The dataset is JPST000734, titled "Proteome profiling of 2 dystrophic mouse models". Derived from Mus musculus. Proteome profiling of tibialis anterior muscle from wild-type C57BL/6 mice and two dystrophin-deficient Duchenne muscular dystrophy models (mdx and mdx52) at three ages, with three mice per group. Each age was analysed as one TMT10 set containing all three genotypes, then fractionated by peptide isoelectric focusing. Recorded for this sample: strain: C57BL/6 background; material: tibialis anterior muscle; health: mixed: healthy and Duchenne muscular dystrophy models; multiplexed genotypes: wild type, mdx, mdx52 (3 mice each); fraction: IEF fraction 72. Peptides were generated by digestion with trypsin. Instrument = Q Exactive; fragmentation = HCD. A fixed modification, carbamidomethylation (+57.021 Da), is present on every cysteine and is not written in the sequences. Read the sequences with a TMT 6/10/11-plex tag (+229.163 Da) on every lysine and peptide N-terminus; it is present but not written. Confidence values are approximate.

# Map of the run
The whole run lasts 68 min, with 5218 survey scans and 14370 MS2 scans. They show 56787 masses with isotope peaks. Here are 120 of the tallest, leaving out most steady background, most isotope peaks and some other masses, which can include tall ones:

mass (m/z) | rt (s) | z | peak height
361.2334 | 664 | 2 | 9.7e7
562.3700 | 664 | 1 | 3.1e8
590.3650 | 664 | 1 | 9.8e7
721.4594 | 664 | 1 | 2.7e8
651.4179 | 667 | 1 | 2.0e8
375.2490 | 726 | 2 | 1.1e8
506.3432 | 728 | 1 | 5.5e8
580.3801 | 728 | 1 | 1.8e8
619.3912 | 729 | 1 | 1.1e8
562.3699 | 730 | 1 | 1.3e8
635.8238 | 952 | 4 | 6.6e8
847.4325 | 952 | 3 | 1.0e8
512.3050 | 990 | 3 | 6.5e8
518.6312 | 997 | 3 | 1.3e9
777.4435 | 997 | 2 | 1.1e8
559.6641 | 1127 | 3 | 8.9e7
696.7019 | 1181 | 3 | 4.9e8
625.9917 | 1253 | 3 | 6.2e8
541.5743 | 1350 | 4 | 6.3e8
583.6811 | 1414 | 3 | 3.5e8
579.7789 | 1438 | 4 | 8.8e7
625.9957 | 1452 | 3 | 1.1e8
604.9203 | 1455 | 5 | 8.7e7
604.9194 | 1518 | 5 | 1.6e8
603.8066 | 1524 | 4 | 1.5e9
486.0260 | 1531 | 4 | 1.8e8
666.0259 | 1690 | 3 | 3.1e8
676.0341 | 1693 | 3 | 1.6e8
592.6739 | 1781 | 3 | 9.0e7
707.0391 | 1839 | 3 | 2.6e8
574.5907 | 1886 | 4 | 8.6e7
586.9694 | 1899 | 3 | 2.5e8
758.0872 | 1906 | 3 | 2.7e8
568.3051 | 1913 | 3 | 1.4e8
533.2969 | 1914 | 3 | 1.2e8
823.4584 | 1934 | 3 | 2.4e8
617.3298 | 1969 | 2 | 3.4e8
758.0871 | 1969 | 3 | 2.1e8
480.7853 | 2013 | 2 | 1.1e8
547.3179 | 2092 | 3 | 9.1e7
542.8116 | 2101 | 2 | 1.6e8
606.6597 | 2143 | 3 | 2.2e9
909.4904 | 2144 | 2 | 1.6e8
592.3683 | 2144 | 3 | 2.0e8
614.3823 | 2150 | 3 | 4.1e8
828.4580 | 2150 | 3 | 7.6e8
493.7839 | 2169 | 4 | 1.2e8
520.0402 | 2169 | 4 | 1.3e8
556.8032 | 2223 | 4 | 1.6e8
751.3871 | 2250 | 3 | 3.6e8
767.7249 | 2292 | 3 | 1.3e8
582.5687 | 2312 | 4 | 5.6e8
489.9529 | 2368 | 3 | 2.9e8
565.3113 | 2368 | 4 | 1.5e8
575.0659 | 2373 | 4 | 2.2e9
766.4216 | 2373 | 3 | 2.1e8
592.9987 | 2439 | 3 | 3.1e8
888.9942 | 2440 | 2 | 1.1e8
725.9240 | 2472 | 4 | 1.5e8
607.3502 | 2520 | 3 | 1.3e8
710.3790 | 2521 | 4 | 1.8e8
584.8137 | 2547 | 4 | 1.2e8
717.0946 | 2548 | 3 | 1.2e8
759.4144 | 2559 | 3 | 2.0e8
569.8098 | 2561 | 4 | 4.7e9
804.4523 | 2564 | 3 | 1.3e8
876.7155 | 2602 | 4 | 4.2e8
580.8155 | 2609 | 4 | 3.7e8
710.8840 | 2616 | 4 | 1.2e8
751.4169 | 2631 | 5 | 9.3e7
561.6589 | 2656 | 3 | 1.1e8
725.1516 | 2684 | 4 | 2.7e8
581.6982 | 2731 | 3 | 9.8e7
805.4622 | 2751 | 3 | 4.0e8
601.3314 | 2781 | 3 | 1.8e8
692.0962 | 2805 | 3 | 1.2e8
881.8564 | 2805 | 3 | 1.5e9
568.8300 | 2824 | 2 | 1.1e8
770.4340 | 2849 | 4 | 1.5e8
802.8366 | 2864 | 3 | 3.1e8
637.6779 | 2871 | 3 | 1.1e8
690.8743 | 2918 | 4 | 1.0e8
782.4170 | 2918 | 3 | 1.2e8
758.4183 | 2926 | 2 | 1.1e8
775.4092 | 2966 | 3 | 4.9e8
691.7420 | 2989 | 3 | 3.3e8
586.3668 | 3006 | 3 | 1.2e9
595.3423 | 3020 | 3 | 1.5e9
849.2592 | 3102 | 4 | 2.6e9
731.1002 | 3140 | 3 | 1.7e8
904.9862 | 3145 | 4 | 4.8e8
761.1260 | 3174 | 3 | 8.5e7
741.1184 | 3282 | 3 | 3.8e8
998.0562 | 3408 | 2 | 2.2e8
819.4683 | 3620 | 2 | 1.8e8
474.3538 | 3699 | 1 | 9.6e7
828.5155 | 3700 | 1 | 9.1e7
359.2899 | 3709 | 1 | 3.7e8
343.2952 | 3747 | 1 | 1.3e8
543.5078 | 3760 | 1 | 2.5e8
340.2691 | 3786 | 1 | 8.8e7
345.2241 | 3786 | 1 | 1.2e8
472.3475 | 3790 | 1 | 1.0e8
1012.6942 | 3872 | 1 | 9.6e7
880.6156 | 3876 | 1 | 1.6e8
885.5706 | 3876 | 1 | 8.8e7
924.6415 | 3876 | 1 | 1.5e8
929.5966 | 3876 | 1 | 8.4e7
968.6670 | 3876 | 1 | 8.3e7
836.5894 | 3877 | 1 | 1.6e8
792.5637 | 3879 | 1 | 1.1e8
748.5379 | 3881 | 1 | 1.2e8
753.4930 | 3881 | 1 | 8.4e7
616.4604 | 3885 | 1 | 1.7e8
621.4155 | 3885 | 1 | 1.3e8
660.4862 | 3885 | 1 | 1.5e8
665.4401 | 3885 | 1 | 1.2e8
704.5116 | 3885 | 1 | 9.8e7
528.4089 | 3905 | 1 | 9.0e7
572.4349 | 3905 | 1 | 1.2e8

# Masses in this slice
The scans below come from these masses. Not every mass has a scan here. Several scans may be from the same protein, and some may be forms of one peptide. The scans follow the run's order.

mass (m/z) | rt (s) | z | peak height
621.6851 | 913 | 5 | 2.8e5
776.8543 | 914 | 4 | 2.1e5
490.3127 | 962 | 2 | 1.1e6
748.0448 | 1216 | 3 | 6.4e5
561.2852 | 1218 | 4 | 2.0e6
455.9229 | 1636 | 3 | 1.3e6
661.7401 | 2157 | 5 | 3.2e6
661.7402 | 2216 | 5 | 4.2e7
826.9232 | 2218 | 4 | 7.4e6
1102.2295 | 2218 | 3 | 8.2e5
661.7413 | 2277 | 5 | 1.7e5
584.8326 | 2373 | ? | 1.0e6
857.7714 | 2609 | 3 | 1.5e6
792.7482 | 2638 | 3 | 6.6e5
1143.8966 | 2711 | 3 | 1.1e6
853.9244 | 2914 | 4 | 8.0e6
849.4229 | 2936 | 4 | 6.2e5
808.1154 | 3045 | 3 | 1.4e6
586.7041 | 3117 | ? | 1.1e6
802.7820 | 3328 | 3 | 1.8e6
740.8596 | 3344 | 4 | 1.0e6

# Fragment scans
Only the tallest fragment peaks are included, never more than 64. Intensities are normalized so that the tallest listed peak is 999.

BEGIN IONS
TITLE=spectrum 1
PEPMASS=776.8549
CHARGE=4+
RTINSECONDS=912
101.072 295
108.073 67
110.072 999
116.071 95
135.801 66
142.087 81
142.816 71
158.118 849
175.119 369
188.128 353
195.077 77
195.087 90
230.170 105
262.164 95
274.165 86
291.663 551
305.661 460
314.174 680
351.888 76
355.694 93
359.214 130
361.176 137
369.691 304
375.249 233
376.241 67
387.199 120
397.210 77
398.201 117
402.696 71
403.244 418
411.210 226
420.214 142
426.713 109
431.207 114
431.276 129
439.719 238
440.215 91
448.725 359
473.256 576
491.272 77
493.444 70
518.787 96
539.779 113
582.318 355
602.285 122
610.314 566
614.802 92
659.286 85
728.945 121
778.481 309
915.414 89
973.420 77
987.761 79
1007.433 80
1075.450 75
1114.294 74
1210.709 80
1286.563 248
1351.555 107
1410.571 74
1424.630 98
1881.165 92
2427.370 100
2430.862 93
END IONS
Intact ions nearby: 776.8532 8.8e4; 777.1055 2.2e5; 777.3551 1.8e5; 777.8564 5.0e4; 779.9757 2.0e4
Likeliest peptide: ENHQTGISPASEHHGGQETEM(ox)NTPDR (prob. 0.90)
From: Beta-gamma crystallin domain containing 3 (Crybg3, A0A338P6N4)
What each peak is:
- 110.072: imm H
- 473.256: b2
- 610.314: b3
- 305.661: b3++
- 175.119: y1
- 448.725: b6++
- 582.318: a3
- 369.691: b4++
- 101.072: imm Q
- 1286.563: y12-CH4SO
- 439.719: b6-H2O++
- 411.210: b5-H2O++
- 420.214: b5++
- 361.176: b4-NH3++
- 359.214: b1
- 602.285: y5
- 387.199: y3
- 539.779: b8-H2O++
- 230.170: whole tag
- 440.215: b6-NH3++
- 195.087: internal HG
- 915.414: y8-CH4SO
- 659.286: internal PASEHH

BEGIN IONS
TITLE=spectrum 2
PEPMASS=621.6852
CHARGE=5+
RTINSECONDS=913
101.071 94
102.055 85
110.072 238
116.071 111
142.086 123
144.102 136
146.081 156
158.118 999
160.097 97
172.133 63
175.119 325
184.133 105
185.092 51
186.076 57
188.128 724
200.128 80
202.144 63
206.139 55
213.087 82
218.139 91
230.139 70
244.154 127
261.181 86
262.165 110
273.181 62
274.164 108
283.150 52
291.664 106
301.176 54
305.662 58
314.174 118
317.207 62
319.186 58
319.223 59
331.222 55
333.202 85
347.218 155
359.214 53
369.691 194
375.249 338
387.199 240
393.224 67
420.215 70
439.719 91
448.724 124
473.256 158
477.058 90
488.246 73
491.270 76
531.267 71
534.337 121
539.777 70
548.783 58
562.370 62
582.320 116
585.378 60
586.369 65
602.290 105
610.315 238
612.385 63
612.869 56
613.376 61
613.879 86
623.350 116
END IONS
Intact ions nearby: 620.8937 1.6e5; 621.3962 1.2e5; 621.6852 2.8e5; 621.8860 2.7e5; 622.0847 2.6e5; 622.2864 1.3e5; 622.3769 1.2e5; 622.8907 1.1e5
The same neutral mass as scan 1, in a different charge state and at about the same time. Recurring here: that scan's b3, b3++, b4++, b5++, b6++, y1, y3 and y5.
Likeliest peptide: ENHQTGISPASEHHGGQETEM(ox)NTPDR (prob. 0.90)
From: Beta-gamma crystallin domain containing 3 (Crybg3, A0A338P6N4)
What each peak is:
- 175.119: y1
- 387.199: y3
- 110.072: imm H
- 610.315: b3
- 369.691: b4++
- 473.256: b2
- 448.724: b6++
- 582.320: a3
- 602.290: y5
- 101.071: imm Q
- 439.719: b6-H2O++
- 102.055: imm E
- 488.246: y4
- 539.777: b8-H2O++
- 420.215: b5++
- 305.662: b3++
- 548.783: b8++
- 331.222: a1
- 359.214: b1

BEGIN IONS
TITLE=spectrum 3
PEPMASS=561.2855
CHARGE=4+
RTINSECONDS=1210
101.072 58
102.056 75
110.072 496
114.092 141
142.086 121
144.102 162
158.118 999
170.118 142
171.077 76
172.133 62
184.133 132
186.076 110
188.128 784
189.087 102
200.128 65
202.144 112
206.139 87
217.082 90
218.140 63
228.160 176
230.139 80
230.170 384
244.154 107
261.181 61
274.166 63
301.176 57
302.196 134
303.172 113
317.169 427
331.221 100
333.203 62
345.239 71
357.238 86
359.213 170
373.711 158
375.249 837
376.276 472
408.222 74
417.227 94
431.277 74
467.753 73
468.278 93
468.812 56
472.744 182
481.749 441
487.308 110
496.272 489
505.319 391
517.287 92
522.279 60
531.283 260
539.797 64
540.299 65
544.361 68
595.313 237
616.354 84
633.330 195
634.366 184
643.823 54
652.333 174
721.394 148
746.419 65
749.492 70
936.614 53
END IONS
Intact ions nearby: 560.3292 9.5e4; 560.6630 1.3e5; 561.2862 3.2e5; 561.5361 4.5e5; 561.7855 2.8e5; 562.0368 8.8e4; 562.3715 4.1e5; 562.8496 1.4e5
Likeliest peptide: EHHLSEVQNM(ox)ASEEK (prob. 0.99)
From: Isocitrate dehydrogenase [NAD] subunit, mitochondrial (Idh3b, A0A668KL51)
What each peak is:
- 110.072: imm H
- 496.272: b2
- 376.276: y1
- 481.749: b6++
- 317.169: b3++
- 505.319: y2
- 230.170: whole tag
- 531.283: b7++
- 595.313: b8++
- 633.330: b3
- 634.366: y3
- 472.744: b6-H2O++
- 652.333: b9++
- 359.213: b1
- 373.711: b4++
- 721.394: y4
- 487.308: y2-H2O
- 244.154: y2-H2O++
- 189.087: internal SE-CO
- 331.221: a1
- 417.227: b5++
- 468.278: a2
- 217.082: internal SE
- 616.354: y3-H2O
- 102.056: imm E
- 408.222: b5-H2O++
- 746.419: b4
- 522.279: b7-H2O++
- 101.072: imm Q
- 643.823: b9-NH3++

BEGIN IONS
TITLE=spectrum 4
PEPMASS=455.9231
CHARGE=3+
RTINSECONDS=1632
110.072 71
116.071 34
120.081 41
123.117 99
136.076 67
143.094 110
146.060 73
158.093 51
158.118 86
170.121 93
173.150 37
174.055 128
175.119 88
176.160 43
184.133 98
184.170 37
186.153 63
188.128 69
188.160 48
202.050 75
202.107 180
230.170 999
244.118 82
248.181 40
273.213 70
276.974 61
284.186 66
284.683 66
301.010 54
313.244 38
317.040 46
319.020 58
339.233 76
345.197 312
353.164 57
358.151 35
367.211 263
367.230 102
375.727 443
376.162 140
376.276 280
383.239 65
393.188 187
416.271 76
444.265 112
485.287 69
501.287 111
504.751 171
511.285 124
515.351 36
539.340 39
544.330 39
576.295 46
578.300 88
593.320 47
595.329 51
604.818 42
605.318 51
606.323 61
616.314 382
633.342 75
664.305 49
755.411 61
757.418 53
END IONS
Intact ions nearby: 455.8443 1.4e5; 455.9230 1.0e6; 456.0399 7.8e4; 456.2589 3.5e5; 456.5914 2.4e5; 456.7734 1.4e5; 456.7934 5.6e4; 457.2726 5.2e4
Likeliest peptide: DVGDW(diox)RK (prob. 0.90)
From: Troponin I, fast skeletal muscle (Tnni2, P13412)
What each peak is:
- 230.170: whole tag
- 375.727: y3++
- 616.314: b4
- 345.197: b1
- 376.276: y1
- 367.211: y3-NH3++
- 511.285: y6++
- 444.265: b2
- 501.287: b3
- 416.271: a2
- 515.351: y2-NH3

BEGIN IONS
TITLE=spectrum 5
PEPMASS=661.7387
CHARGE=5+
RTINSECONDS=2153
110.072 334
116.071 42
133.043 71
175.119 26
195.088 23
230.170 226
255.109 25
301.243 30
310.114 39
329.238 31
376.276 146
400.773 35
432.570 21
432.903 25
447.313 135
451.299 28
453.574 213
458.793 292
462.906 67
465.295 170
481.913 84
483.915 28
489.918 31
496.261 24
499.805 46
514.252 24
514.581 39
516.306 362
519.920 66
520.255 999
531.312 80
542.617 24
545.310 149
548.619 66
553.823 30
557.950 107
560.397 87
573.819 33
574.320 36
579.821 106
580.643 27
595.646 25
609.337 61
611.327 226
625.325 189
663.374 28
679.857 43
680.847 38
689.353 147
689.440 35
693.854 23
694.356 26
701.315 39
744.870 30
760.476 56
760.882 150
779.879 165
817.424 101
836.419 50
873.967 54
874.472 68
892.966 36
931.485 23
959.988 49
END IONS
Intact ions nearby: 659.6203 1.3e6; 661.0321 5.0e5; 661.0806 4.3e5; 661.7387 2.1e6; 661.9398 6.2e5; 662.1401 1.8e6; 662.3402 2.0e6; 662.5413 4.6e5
Likeliest peptide: VNKECCHGDLLE(me)CADDRAELAK (prob. 0.90)
From: Albumin (Alb, P07724)
What each peak is:
- 520.255: b9+++
- 516.306: y7++
- 110.072: imm H
- 458.793: y6++
- 230.170: whole tag
- 625.325: b6++
- 465.295: b4++
- 779.879: b9++
- 760.882: y11++
- 545.310: b5++
- 689.353: y10++
- 376.276: y1
- 447.313: y2
- 557.950: b10+++
- 817.424: y12++
- 560.397: y3
- 481.913: b8+++
- 133.043: imm C(cam)
- 874.472: y13++ isotope
- 462.906: b7+++
- 609.337: y9++
- 760.476: y5
- 873.967: y13++
- 836.419: b10++
- 959.988: y15++
- 310.114: internal HGD
- 680.847: y10-NH3++
- 892.966: b11++
- 574.320: y8++ isotope
- 689.440: y4
- 400.773: b3++
- 573.819: y8++
- 329.238: b1
- 301.243: a1
- 694.356: b7++ isotope
- 595.646: b11+++
- 931.485: y14++
- 195.088: internal HG
- 693.854: b7++

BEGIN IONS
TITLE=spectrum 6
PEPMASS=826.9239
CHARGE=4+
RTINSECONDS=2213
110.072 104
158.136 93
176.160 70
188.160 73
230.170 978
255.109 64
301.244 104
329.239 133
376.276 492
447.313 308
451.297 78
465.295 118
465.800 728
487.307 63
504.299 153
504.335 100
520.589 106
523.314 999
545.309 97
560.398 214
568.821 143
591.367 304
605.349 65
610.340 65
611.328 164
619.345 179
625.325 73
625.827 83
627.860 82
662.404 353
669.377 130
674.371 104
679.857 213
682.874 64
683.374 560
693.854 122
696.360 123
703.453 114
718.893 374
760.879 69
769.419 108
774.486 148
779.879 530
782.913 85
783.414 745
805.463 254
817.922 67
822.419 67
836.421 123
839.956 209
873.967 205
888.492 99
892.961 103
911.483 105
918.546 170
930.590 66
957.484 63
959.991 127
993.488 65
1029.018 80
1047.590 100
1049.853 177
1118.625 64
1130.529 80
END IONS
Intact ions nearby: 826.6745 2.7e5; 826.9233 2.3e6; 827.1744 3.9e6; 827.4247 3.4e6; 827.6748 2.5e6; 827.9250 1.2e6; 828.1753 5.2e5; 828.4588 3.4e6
Same neutral mass as scan 5, in a different charge state. A modification may sit on another residue here, which would move the fragments between the two sites. Recurring here: that scan's b10++, b11++, y1, y2, y3, y11++, y13++ and y15++.
Likeliest peptide: VNKECCHGDLLECADDRAE(me)LAK (prob. 0.90)
From: Albumin (Alb, P07724)
What each peak is:
- 523.314: y7++
- 230.170: whole tag
- 465.800: y6++
- 779.879: b9++
- 376.276: y1
- 447.313: y2
- 560.398: y3
- 873.967: y13++
- 774.486: y5
- 329.239: b1
- 959.991: y15++
- 696.360: y10++
- 836.421: b10++
- 693.854: b7++
- 465.295: b4++
- 703.453: y4
- 301.244: a1
- 110.072: imm H
- 892.961: b11++
- 545.309: b5++
- 625.827: b6++ isotope
- 1130.529: b15++
- 625.325: b6++
- 760.879: y11++
- 822.419: parent-H2O++++
- 930.590: y6
- 487.307: internal KE
- 957.484: b12++

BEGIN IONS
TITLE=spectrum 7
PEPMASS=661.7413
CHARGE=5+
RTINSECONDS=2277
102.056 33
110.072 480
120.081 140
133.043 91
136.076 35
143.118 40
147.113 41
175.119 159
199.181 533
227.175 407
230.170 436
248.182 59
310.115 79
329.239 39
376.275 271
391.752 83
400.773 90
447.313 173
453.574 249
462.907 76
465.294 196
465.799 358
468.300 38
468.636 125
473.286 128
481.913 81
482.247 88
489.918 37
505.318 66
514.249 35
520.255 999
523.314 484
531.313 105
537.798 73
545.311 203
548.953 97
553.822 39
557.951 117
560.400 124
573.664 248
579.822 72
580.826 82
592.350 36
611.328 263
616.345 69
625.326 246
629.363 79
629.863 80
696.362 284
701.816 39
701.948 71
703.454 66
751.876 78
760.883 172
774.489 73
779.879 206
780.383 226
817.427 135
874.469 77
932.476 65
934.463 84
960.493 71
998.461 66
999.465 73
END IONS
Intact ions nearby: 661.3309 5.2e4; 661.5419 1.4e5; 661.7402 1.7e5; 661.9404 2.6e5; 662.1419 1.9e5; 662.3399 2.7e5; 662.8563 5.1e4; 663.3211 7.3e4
The same neutral mass as scan 6, at another charge. Recurring here: scan 6's y2, y3, y4, y5, y6++, y7++, y10++ and y11++.
Likeliest peptide: VNKECCHGDLLECADDRAE(me)LAK (prob. 0.90)
From: Albumin (Alb, P07724)
What each peak is:
- 520.255: b9+++
- 199.181: internal LL-CO
- 523.314: y7++
- 110.072: imm H
- 230.170: whole tag
- 227.175: internal LL
- 465.799: y6++
- 696.362: y10++
- 376.275: y1
- 625.326: b6++
- 780.383: b9++ isotope
- 779.879: b9++
- 545.311: b5++
- 465.294: b4++
- 447.313: y2
- 760.883: y11++
- 817.427: y12++
- 560.400: y3
- 557.951: b10+++
- 133.043: imm C(cam)
- 400.773: b3++
- 482.247: b8+++ isotope
- 580.826: y8++
- 481.913: b8+++
- 310.115: internal HGD
- 751.876: y11-H2O++
- 462.907: b7+++
- 774.489: y5
- 616.345: y9++
- 703.454: y4
- 329.239: b1
- 102.056: imm E

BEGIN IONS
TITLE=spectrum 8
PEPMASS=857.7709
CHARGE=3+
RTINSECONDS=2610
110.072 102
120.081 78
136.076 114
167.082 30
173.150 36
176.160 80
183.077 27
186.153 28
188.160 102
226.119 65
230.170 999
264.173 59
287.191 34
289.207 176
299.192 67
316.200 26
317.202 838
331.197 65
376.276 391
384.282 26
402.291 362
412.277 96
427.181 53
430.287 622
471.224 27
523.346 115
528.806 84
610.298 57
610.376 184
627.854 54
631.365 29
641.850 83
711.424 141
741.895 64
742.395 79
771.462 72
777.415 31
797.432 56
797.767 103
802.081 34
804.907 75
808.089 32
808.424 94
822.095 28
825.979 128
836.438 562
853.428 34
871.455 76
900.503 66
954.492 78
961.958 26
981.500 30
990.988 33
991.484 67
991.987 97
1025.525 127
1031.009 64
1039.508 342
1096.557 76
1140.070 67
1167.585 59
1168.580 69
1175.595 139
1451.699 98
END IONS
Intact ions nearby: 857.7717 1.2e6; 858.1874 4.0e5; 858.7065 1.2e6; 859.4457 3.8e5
Likeliest peptide: SLPPFERPEAEAM(ox)CTSFK (prob. 0.99)
From: Albumin (Alb, P07724)
What each peak is:
- 230.170: whole tag
- 317.202: b1
- 430.287: b2
- 836.438: parent-CH4SO+++
- 376.276: y1
- 402.291: a2
- 610.376: y3
- 289.207: a1
- 711.424: y4
- 1025.525: y7-CH4SO
- 523.346: y2
- 1451.699: y11-CH4SO
- 412.277: b2-H2O
- 528.806: b7++
- 641.850: b9++
- 742.395: b11++ isotope
- 954.492: y6-CH4SO
- 120.081: imm F
- 871.455: y5
- 771.462: b5
- 900.503: b6
- 741.895: b11++
- 427.181: internal PEAE
- 777.415: b12++
- 471.224: internal PPFE

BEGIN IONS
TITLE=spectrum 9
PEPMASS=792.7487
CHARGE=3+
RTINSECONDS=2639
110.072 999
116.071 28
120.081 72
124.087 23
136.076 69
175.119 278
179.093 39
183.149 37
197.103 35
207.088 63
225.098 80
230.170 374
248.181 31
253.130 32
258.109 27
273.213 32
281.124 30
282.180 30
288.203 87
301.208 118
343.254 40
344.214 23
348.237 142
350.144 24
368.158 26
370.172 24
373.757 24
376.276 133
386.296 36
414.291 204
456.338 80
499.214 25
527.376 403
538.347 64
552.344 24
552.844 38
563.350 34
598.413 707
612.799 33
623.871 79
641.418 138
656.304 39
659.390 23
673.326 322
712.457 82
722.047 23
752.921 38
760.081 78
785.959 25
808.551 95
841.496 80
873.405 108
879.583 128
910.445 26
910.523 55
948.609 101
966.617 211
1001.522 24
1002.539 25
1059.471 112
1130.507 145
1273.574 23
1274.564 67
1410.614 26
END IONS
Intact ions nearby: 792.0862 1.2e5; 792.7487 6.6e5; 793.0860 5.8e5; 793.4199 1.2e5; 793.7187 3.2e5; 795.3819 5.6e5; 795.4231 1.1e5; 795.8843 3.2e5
Likeliest peptide: ALLAPLASHE(me)AGEAEPGSQER (prob. 0.90)
From: Kinesin light chain 2 (Klc2, O88448)
What each peak is:
- 110.072: imm H
- 598.413: b4
- 527.376: b3
- 230.170: whole tag
- 673.326: y6
- 175.119: y1
- 966.617: b8
- 414.291: b2
- 1130.507: y11
- 879.583: b7
- 301.208: b1
- 1059.471: y10
- 873.405: y8
- 948.609: b8-H2O
- 808.551: b6
- 225.098: internal SH
- 623.871: b10++
- 207.088: internal SH-H2O
- 656.304: y6-NH3
- 386.296: a2
- 197.103: internal SH-CO
- 273.213: a1
- 253.130: internal HE(me)-CO
- 281.124: internal HE(me)
- 282.180: internal LAP
- 258.109: internal QE
- 1410.614: y13
- 368.158: internal SHE(me)
- 499.214: internal PGSQE
- 370.172: internal PGSQ
- 552.344: b9++
- 350.144: internal SHE(me)-H2O
- 659.390: b11++
- 1273.574: y12

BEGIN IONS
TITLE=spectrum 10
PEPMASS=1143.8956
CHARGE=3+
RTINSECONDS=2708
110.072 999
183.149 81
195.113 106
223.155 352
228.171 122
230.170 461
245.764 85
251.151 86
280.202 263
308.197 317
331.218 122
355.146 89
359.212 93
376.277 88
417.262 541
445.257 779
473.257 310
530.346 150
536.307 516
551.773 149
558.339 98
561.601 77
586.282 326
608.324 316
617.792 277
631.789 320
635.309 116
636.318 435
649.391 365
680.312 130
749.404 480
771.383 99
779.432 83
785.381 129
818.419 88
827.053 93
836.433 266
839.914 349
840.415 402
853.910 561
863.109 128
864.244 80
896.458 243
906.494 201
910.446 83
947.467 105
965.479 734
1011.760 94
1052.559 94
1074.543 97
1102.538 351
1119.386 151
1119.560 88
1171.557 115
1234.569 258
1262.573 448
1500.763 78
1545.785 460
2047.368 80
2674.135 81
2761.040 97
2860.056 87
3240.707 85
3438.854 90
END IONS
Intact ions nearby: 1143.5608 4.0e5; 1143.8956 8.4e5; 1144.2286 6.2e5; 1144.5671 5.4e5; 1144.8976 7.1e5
Likeliest peptide: ENYLSEHCPPLHIP(ox)GSMSEVQELCK with an M+1 precursor (prob. 0.70); alternatively ENYLSEHCPPLHIPGSM(ox)SEVQELCK with an M+1 precursor (prob. 0.30)
Too few site-determining ions to place the modification firmly.
From: Troponin I, fast skeletal muscle (Tnni2, P13412)
What each peak is (best match):
- 110.072: imm H
- 445.257: a2
- 965.479: b6
- 853.910: b12++
- 536.307: y2
- 749.404: b4
- 230.170: whole tag
- 1262.573: b8
- 636.318: b3
- 649.391: y3
- 223.155: internal LH-CO
- 1102.538: b7
- 631.789: b8++
- 308.197: internal PPL
- 608.324: a3
- 473.257: b2
- 836.433: b5
- 1234.569: a8
- 906.494: y5
- 551.773: b7++
- 680.312: b9++
- 785.381: b11++
- 331.218: a1
- 195.113: internal PP
- 947.467: b6-H2O
- 558.339: internal PPLHI
- 1074.543: a7
- 359.212: b1
- 355.146: internal CPP
- 376.277: y1
- 818.419: b5-H2O
- 251.151: internal LH
- 910.446: b13++

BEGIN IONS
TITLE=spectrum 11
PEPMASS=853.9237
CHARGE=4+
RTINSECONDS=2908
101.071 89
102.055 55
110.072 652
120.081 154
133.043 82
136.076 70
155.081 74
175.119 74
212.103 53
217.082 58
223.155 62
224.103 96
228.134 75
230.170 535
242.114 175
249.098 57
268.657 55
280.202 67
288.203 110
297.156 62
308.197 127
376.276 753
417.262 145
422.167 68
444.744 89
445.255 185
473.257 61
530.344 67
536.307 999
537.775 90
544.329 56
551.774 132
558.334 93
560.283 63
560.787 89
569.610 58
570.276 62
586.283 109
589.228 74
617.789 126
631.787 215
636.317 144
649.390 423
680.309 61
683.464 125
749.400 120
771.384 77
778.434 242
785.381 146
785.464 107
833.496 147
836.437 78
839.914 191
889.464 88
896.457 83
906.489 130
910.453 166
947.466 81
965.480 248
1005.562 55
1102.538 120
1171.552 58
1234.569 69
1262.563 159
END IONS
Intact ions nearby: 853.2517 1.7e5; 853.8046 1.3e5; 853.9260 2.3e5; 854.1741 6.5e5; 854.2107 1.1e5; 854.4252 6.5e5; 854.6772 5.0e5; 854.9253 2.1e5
Likeliest peptide: ENYLSEHCPPLHIPGSMSEVQELCK (prob. 0.99)
From: Troponin I, fast skeletal muscle (Tnni2, P13412)
What each peak is:
- 536.307: y2
- 376.276: y1
- 110.072: imm H
- 230.170: whole tag
- 649.390: y3
- 965.480: b6
- 778.434: y4
- 631.787: b8++
- 445.255: a2
- 242.114: internal PGS
- 910.453: b13++
- 1262.563: b8
- 785.381: b11++
- 636.317: b3
- 551.774: b7++
- 906.489: y5
- 308.197: internal PPL
- 749.400: b4
- 1102.538: b7
- 224.103: internal PGS-H2O
- 444.744: y5-H2O++
- 101.071: imm Q
- 889.464: y5-NH3
- 133.043: imm C(cam)
- 947.466: b6-H2O
- 836.437: b5
- 228.134: internal VQ
- 155.081: internal PG
- 589.228: internal PGSMSE
- 136.076: imm Y
- 1234.569: a8
- 680.309: b9++
- 473.257: b2
- 217.082: internal SE
- 569.610: b12+++
- 268.657: y2++
- 1005.562: y6
- 102.055: imm E

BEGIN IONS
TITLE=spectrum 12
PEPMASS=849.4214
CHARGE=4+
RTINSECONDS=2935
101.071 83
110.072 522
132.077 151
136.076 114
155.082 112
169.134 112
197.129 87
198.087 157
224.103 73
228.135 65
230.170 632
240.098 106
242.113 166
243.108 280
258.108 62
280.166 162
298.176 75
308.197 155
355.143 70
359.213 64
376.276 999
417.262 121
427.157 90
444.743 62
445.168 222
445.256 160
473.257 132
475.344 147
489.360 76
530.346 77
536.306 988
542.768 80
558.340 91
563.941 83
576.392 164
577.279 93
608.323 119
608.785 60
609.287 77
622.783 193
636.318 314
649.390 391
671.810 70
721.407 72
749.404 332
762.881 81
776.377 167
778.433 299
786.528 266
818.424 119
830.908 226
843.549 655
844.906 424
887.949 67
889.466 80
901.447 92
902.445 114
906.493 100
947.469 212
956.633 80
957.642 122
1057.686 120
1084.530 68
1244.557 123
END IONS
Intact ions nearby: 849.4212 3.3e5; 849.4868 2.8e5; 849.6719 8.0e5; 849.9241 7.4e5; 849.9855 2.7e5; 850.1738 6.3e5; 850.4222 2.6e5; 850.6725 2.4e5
Likeliest peptide: ENYLSE(-h2o)HCPPLHIPGSMSEVQELCK (prob. 0.50); alternatively ENYLS(-h2o)EHCPPLHIPGSMSEVQELCK (prob. 0.40)
Too few site-determining ions to place the modification firmly.
From: Troponin I, fast skeletal muscle (Tnni2, P13412)
What each peak is (best match):
- 376.276: y1
- 536.306: y2
- 230.170: whole tag
- 110.072: imm H
- 844.906: b12++
- 649.390: y3
- 749.404: b4
- 636.318: b3
- 778.433: y4
- 947.469: b6
- 622.783: b8++
- 776.377: b11++
- 242.113: internal PGS
- 445.256: a2
- 308.197: internal PPL
- 473.257: b2
- 1244.557: b8
- 818.424: b5-H2O
- 608.323: a3
- 136.076: imm Y
- 155.082: internal PG
- 240.098: internal QE-H2O
- 906.493: y5
- 901.447: b13++
- 558.340: internal PPLHI
- 101.071: imm Q
- 542.768: b7++
- 889.466: y5-NH3
- 224.103: internal PGS-H2O
- 721.407: a4
- 355.143: internal CPP
- 1084.530: b7
- 228.135: internal VQ
- 359.213: b1
- 258.108: internal QE
- 444.743: y5-H2O++

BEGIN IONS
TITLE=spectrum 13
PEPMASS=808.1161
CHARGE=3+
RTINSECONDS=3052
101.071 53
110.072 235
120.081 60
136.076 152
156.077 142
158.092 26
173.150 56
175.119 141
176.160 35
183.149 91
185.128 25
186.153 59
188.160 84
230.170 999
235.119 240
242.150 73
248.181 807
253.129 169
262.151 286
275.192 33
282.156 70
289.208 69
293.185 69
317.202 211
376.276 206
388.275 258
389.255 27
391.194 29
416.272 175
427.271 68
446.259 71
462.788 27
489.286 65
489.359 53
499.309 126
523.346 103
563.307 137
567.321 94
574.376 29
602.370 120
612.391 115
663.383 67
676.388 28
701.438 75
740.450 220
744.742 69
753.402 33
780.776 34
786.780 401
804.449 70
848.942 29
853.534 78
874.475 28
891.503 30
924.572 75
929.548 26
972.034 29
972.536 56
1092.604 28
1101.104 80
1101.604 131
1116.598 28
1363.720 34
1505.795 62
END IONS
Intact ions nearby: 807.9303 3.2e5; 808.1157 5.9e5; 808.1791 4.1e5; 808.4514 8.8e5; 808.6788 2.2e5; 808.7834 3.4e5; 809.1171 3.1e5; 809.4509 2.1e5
Likeliest peptide: SVM(ox)LQIAATELEKE(me)ESR (prob. 0.80); alternatively SVM(ox)LQIAATELEKEE(me)SR (prob. 0.05)
Too few site-determining ions to place the modification firmly.
From: Troponin I, fast skeletal muscle (Tnni2, P13412)
What each peak is (best match):
- 230.170: whole tag
- 786.780: parent-CH4SO+++
- 262.151: y2
- 388.275: a2
- 740.450: b5-CH4SO
- 317.202: b1
- 416.272: b2
- 175.119: y1
- 563.307: b3
- 499.309: b3-CH4SO
- 612.391: b4-CH4SO
- 567.321: y7++
- 853.534: b6-CH4SO
- 924.572: b7-CH4SO
- 446.259: y5++
- 804.449: b5
- 289.208: a1
- 1505.795: y11
- 101.071: imm Q
- 1363.720: y9
- 753.402: y11++
- 891.503: y5
- 391.194: y3
- 1116.598: y7-NH3
- 874.475: y5-NH3
- 676.388: b4
- 158.092: y1-NH3

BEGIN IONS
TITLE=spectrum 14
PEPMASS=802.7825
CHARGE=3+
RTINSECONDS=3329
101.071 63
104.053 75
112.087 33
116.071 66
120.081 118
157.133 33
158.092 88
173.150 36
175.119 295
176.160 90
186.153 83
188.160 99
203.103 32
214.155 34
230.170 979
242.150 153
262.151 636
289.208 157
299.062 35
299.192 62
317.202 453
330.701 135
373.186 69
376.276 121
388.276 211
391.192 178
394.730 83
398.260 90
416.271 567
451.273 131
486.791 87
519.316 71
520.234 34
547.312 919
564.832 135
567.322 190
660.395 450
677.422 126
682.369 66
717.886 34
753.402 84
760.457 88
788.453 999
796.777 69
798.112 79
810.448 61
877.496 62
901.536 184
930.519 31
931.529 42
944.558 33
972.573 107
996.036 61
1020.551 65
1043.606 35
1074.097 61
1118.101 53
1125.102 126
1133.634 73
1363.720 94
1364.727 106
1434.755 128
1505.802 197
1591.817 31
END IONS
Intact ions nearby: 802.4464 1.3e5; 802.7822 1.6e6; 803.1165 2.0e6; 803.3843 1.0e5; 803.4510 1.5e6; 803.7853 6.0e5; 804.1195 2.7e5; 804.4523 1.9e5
Likeliest peptide: SVMLQIAATELE(me)KEESR (prob. 0.90)
From: Troponin I, fast skeletal muscle (Tnni2, P13412)
What each peak is:
- 788.453: b5
- 230.170: whole tag
- 547.312: b3
- 262.151: y2
- 416.271: b2
- 317.202: b1
- 660.395: b4
- 175.119: y1
- 388.276: a2
- 1505.802: y11
- 567.322: y7++
- 901.536: b6
- 391.192: y3
- 289.208: a1
- 242.150: internal LQ
- 1434.755: y10
- 972.573: b7
- 1364.727: y9 isotope
- 1363.720: y9
- 398.260: b2-H2O
- 158.092: y1-NH3
- 760.457: a5
- 753.402: y11++
- 104.053: imm M
- 1133.634: y7
- 519.316: a3
- 796.777: parent-H2O+++
- 373.186: y3-H2O
- 682.369: y9++
- 1020.551: y6
- 101.071: imm Q
- 877.496: y5
- 996.036: y15++
- 1043.606: b8
- 520.234: y4
- 214.155: internal LQ-CO
- 717.886: y10++
- 112.087: imm R-NH3
- 930.519: y14++

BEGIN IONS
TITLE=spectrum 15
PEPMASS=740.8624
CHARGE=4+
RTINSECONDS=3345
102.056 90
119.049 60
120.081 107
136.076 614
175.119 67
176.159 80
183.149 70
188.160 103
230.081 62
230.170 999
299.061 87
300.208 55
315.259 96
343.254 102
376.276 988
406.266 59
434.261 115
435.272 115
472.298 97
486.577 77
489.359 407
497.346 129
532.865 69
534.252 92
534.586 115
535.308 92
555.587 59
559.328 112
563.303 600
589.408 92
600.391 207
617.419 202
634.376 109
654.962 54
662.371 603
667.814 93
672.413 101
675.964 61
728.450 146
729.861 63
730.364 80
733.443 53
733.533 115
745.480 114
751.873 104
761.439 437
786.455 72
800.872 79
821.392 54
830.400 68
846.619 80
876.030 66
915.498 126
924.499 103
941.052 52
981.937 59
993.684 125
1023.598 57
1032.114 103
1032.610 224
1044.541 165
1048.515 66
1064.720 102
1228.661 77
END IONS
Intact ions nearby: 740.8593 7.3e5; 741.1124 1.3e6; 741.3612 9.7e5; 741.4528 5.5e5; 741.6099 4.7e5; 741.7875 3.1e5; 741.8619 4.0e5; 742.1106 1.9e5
Likeliest peptide: GFEVVYM(ox)TEPIDEYCVQQLK + a potassium ion in place of a proton (+37.956 Da) (site open) (prob. 0.85)
From: Heat shock protein HSP 90-beta (Hsp90ab1, P11499)
What each peak is:
- 230.170: whole tag
- 376.276: y1
- 136.076: imm Y
- 662.371: b4
- 563.303: b3
- 761.439: b5
- 489.359: y2
- 600.391: y3-NH3
- 617.419: y3
- 728.450: y4-NH3
- 434.261: b2
- 745.480: y4
- 634.376: a4
- 120.081: imm F
- 924.499: b6
- 535.308: a3
- 102.056: imm E
- 830.400: y11++
- 406.266: a2
- 821.392: y11-H2O++
- 733.443: a5

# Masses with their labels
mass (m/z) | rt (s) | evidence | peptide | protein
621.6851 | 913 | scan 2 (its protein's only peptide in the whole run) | ENHQTGISPASEHHGGQETEM(ox)NTPDR | Crybg3 (rests on one peptide)
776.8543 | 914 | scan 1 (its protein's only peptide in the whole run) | ENHQTGISPASEHHGGQETEM(ox)NTPDR | Crybg3 (rests on one peptide)
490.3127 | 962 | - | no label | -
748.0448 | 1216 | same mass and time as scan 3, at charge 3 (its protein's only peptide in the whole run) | EHHLSEVQNM(ox)ASEEK | Idh3b (rests on one peptide)
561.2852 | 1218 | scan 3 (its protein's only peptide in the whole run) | EHHLSEVQNM(ox)ASEEK | Idh3b (rests on one peptide)
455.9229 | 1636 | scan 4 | DVGDW(diox)RK | Tnni2
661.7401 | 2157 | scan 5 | VNKECCHGDLLE(me)CADDRAELAK | Alb
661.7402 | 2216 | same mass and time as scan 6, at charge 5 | VNKECCHGDLLECADDRAE(me)LAK | Alb
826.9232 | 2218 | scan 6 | VNKECCHGDLLECADDRAE(me)LAK | Alb
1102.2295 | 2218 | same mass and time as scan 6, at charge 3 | VNKECCHGDLLECADDRAE(me)LAK | Alb
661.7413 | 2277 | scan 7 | VNKECCHGDLLECADDRAE(me)LAK | Alb
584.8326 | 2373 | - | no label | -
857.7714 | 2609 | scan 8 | SLPPFERPEAEAM(ox)CTSFK | Alb
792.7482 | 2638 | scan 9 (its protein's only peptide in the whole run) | ALLAPLASHE(me)AGEAEPGSQER | Klc2 (rests on one peptide)
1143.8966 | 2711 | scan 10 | ENYLSEHCPPLHIP(ox)GSMSEVQELCK with an M+1 precursor (site uncertain) | Tnni2
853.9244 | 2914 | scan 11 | ENYLSEHCPPLHIPGSMSEVQELCK | Tnni2
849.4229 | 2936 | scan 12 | ENYLSE(-h2o)HCPPLHIPGSMSEVQELCK (site uncertain) | Tnni2
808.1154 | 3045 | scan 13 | SVM(ox)LQIAATELEKE(me)ESR (site uncertain) | Tnni2
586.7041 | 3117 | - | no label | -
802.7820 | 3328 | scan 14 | SVMLQIAATELE(me)KEESR | Tnni2
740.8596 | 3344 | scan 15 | GFEVVYM(ox)TEPIDEYCVQQLK and a potassium ion in place of a proton (+37.956 Da), position not fixed by the fragments | Hsp90ab1

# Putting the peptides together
- Scans 4, 10, 11, 12, 13 and 14: 3 peptides of Troponin I, fast skeletal muscle (Tnni2, P13412). These scans cover residues 20-36, 42-66 and 157-163 of its 182 residues.
- Scans 5, 6, 7 and 8: 2 peptides of Albumin (Alb, P07724). These scans cover residues 135-152 and 265-286 of its 608 residues.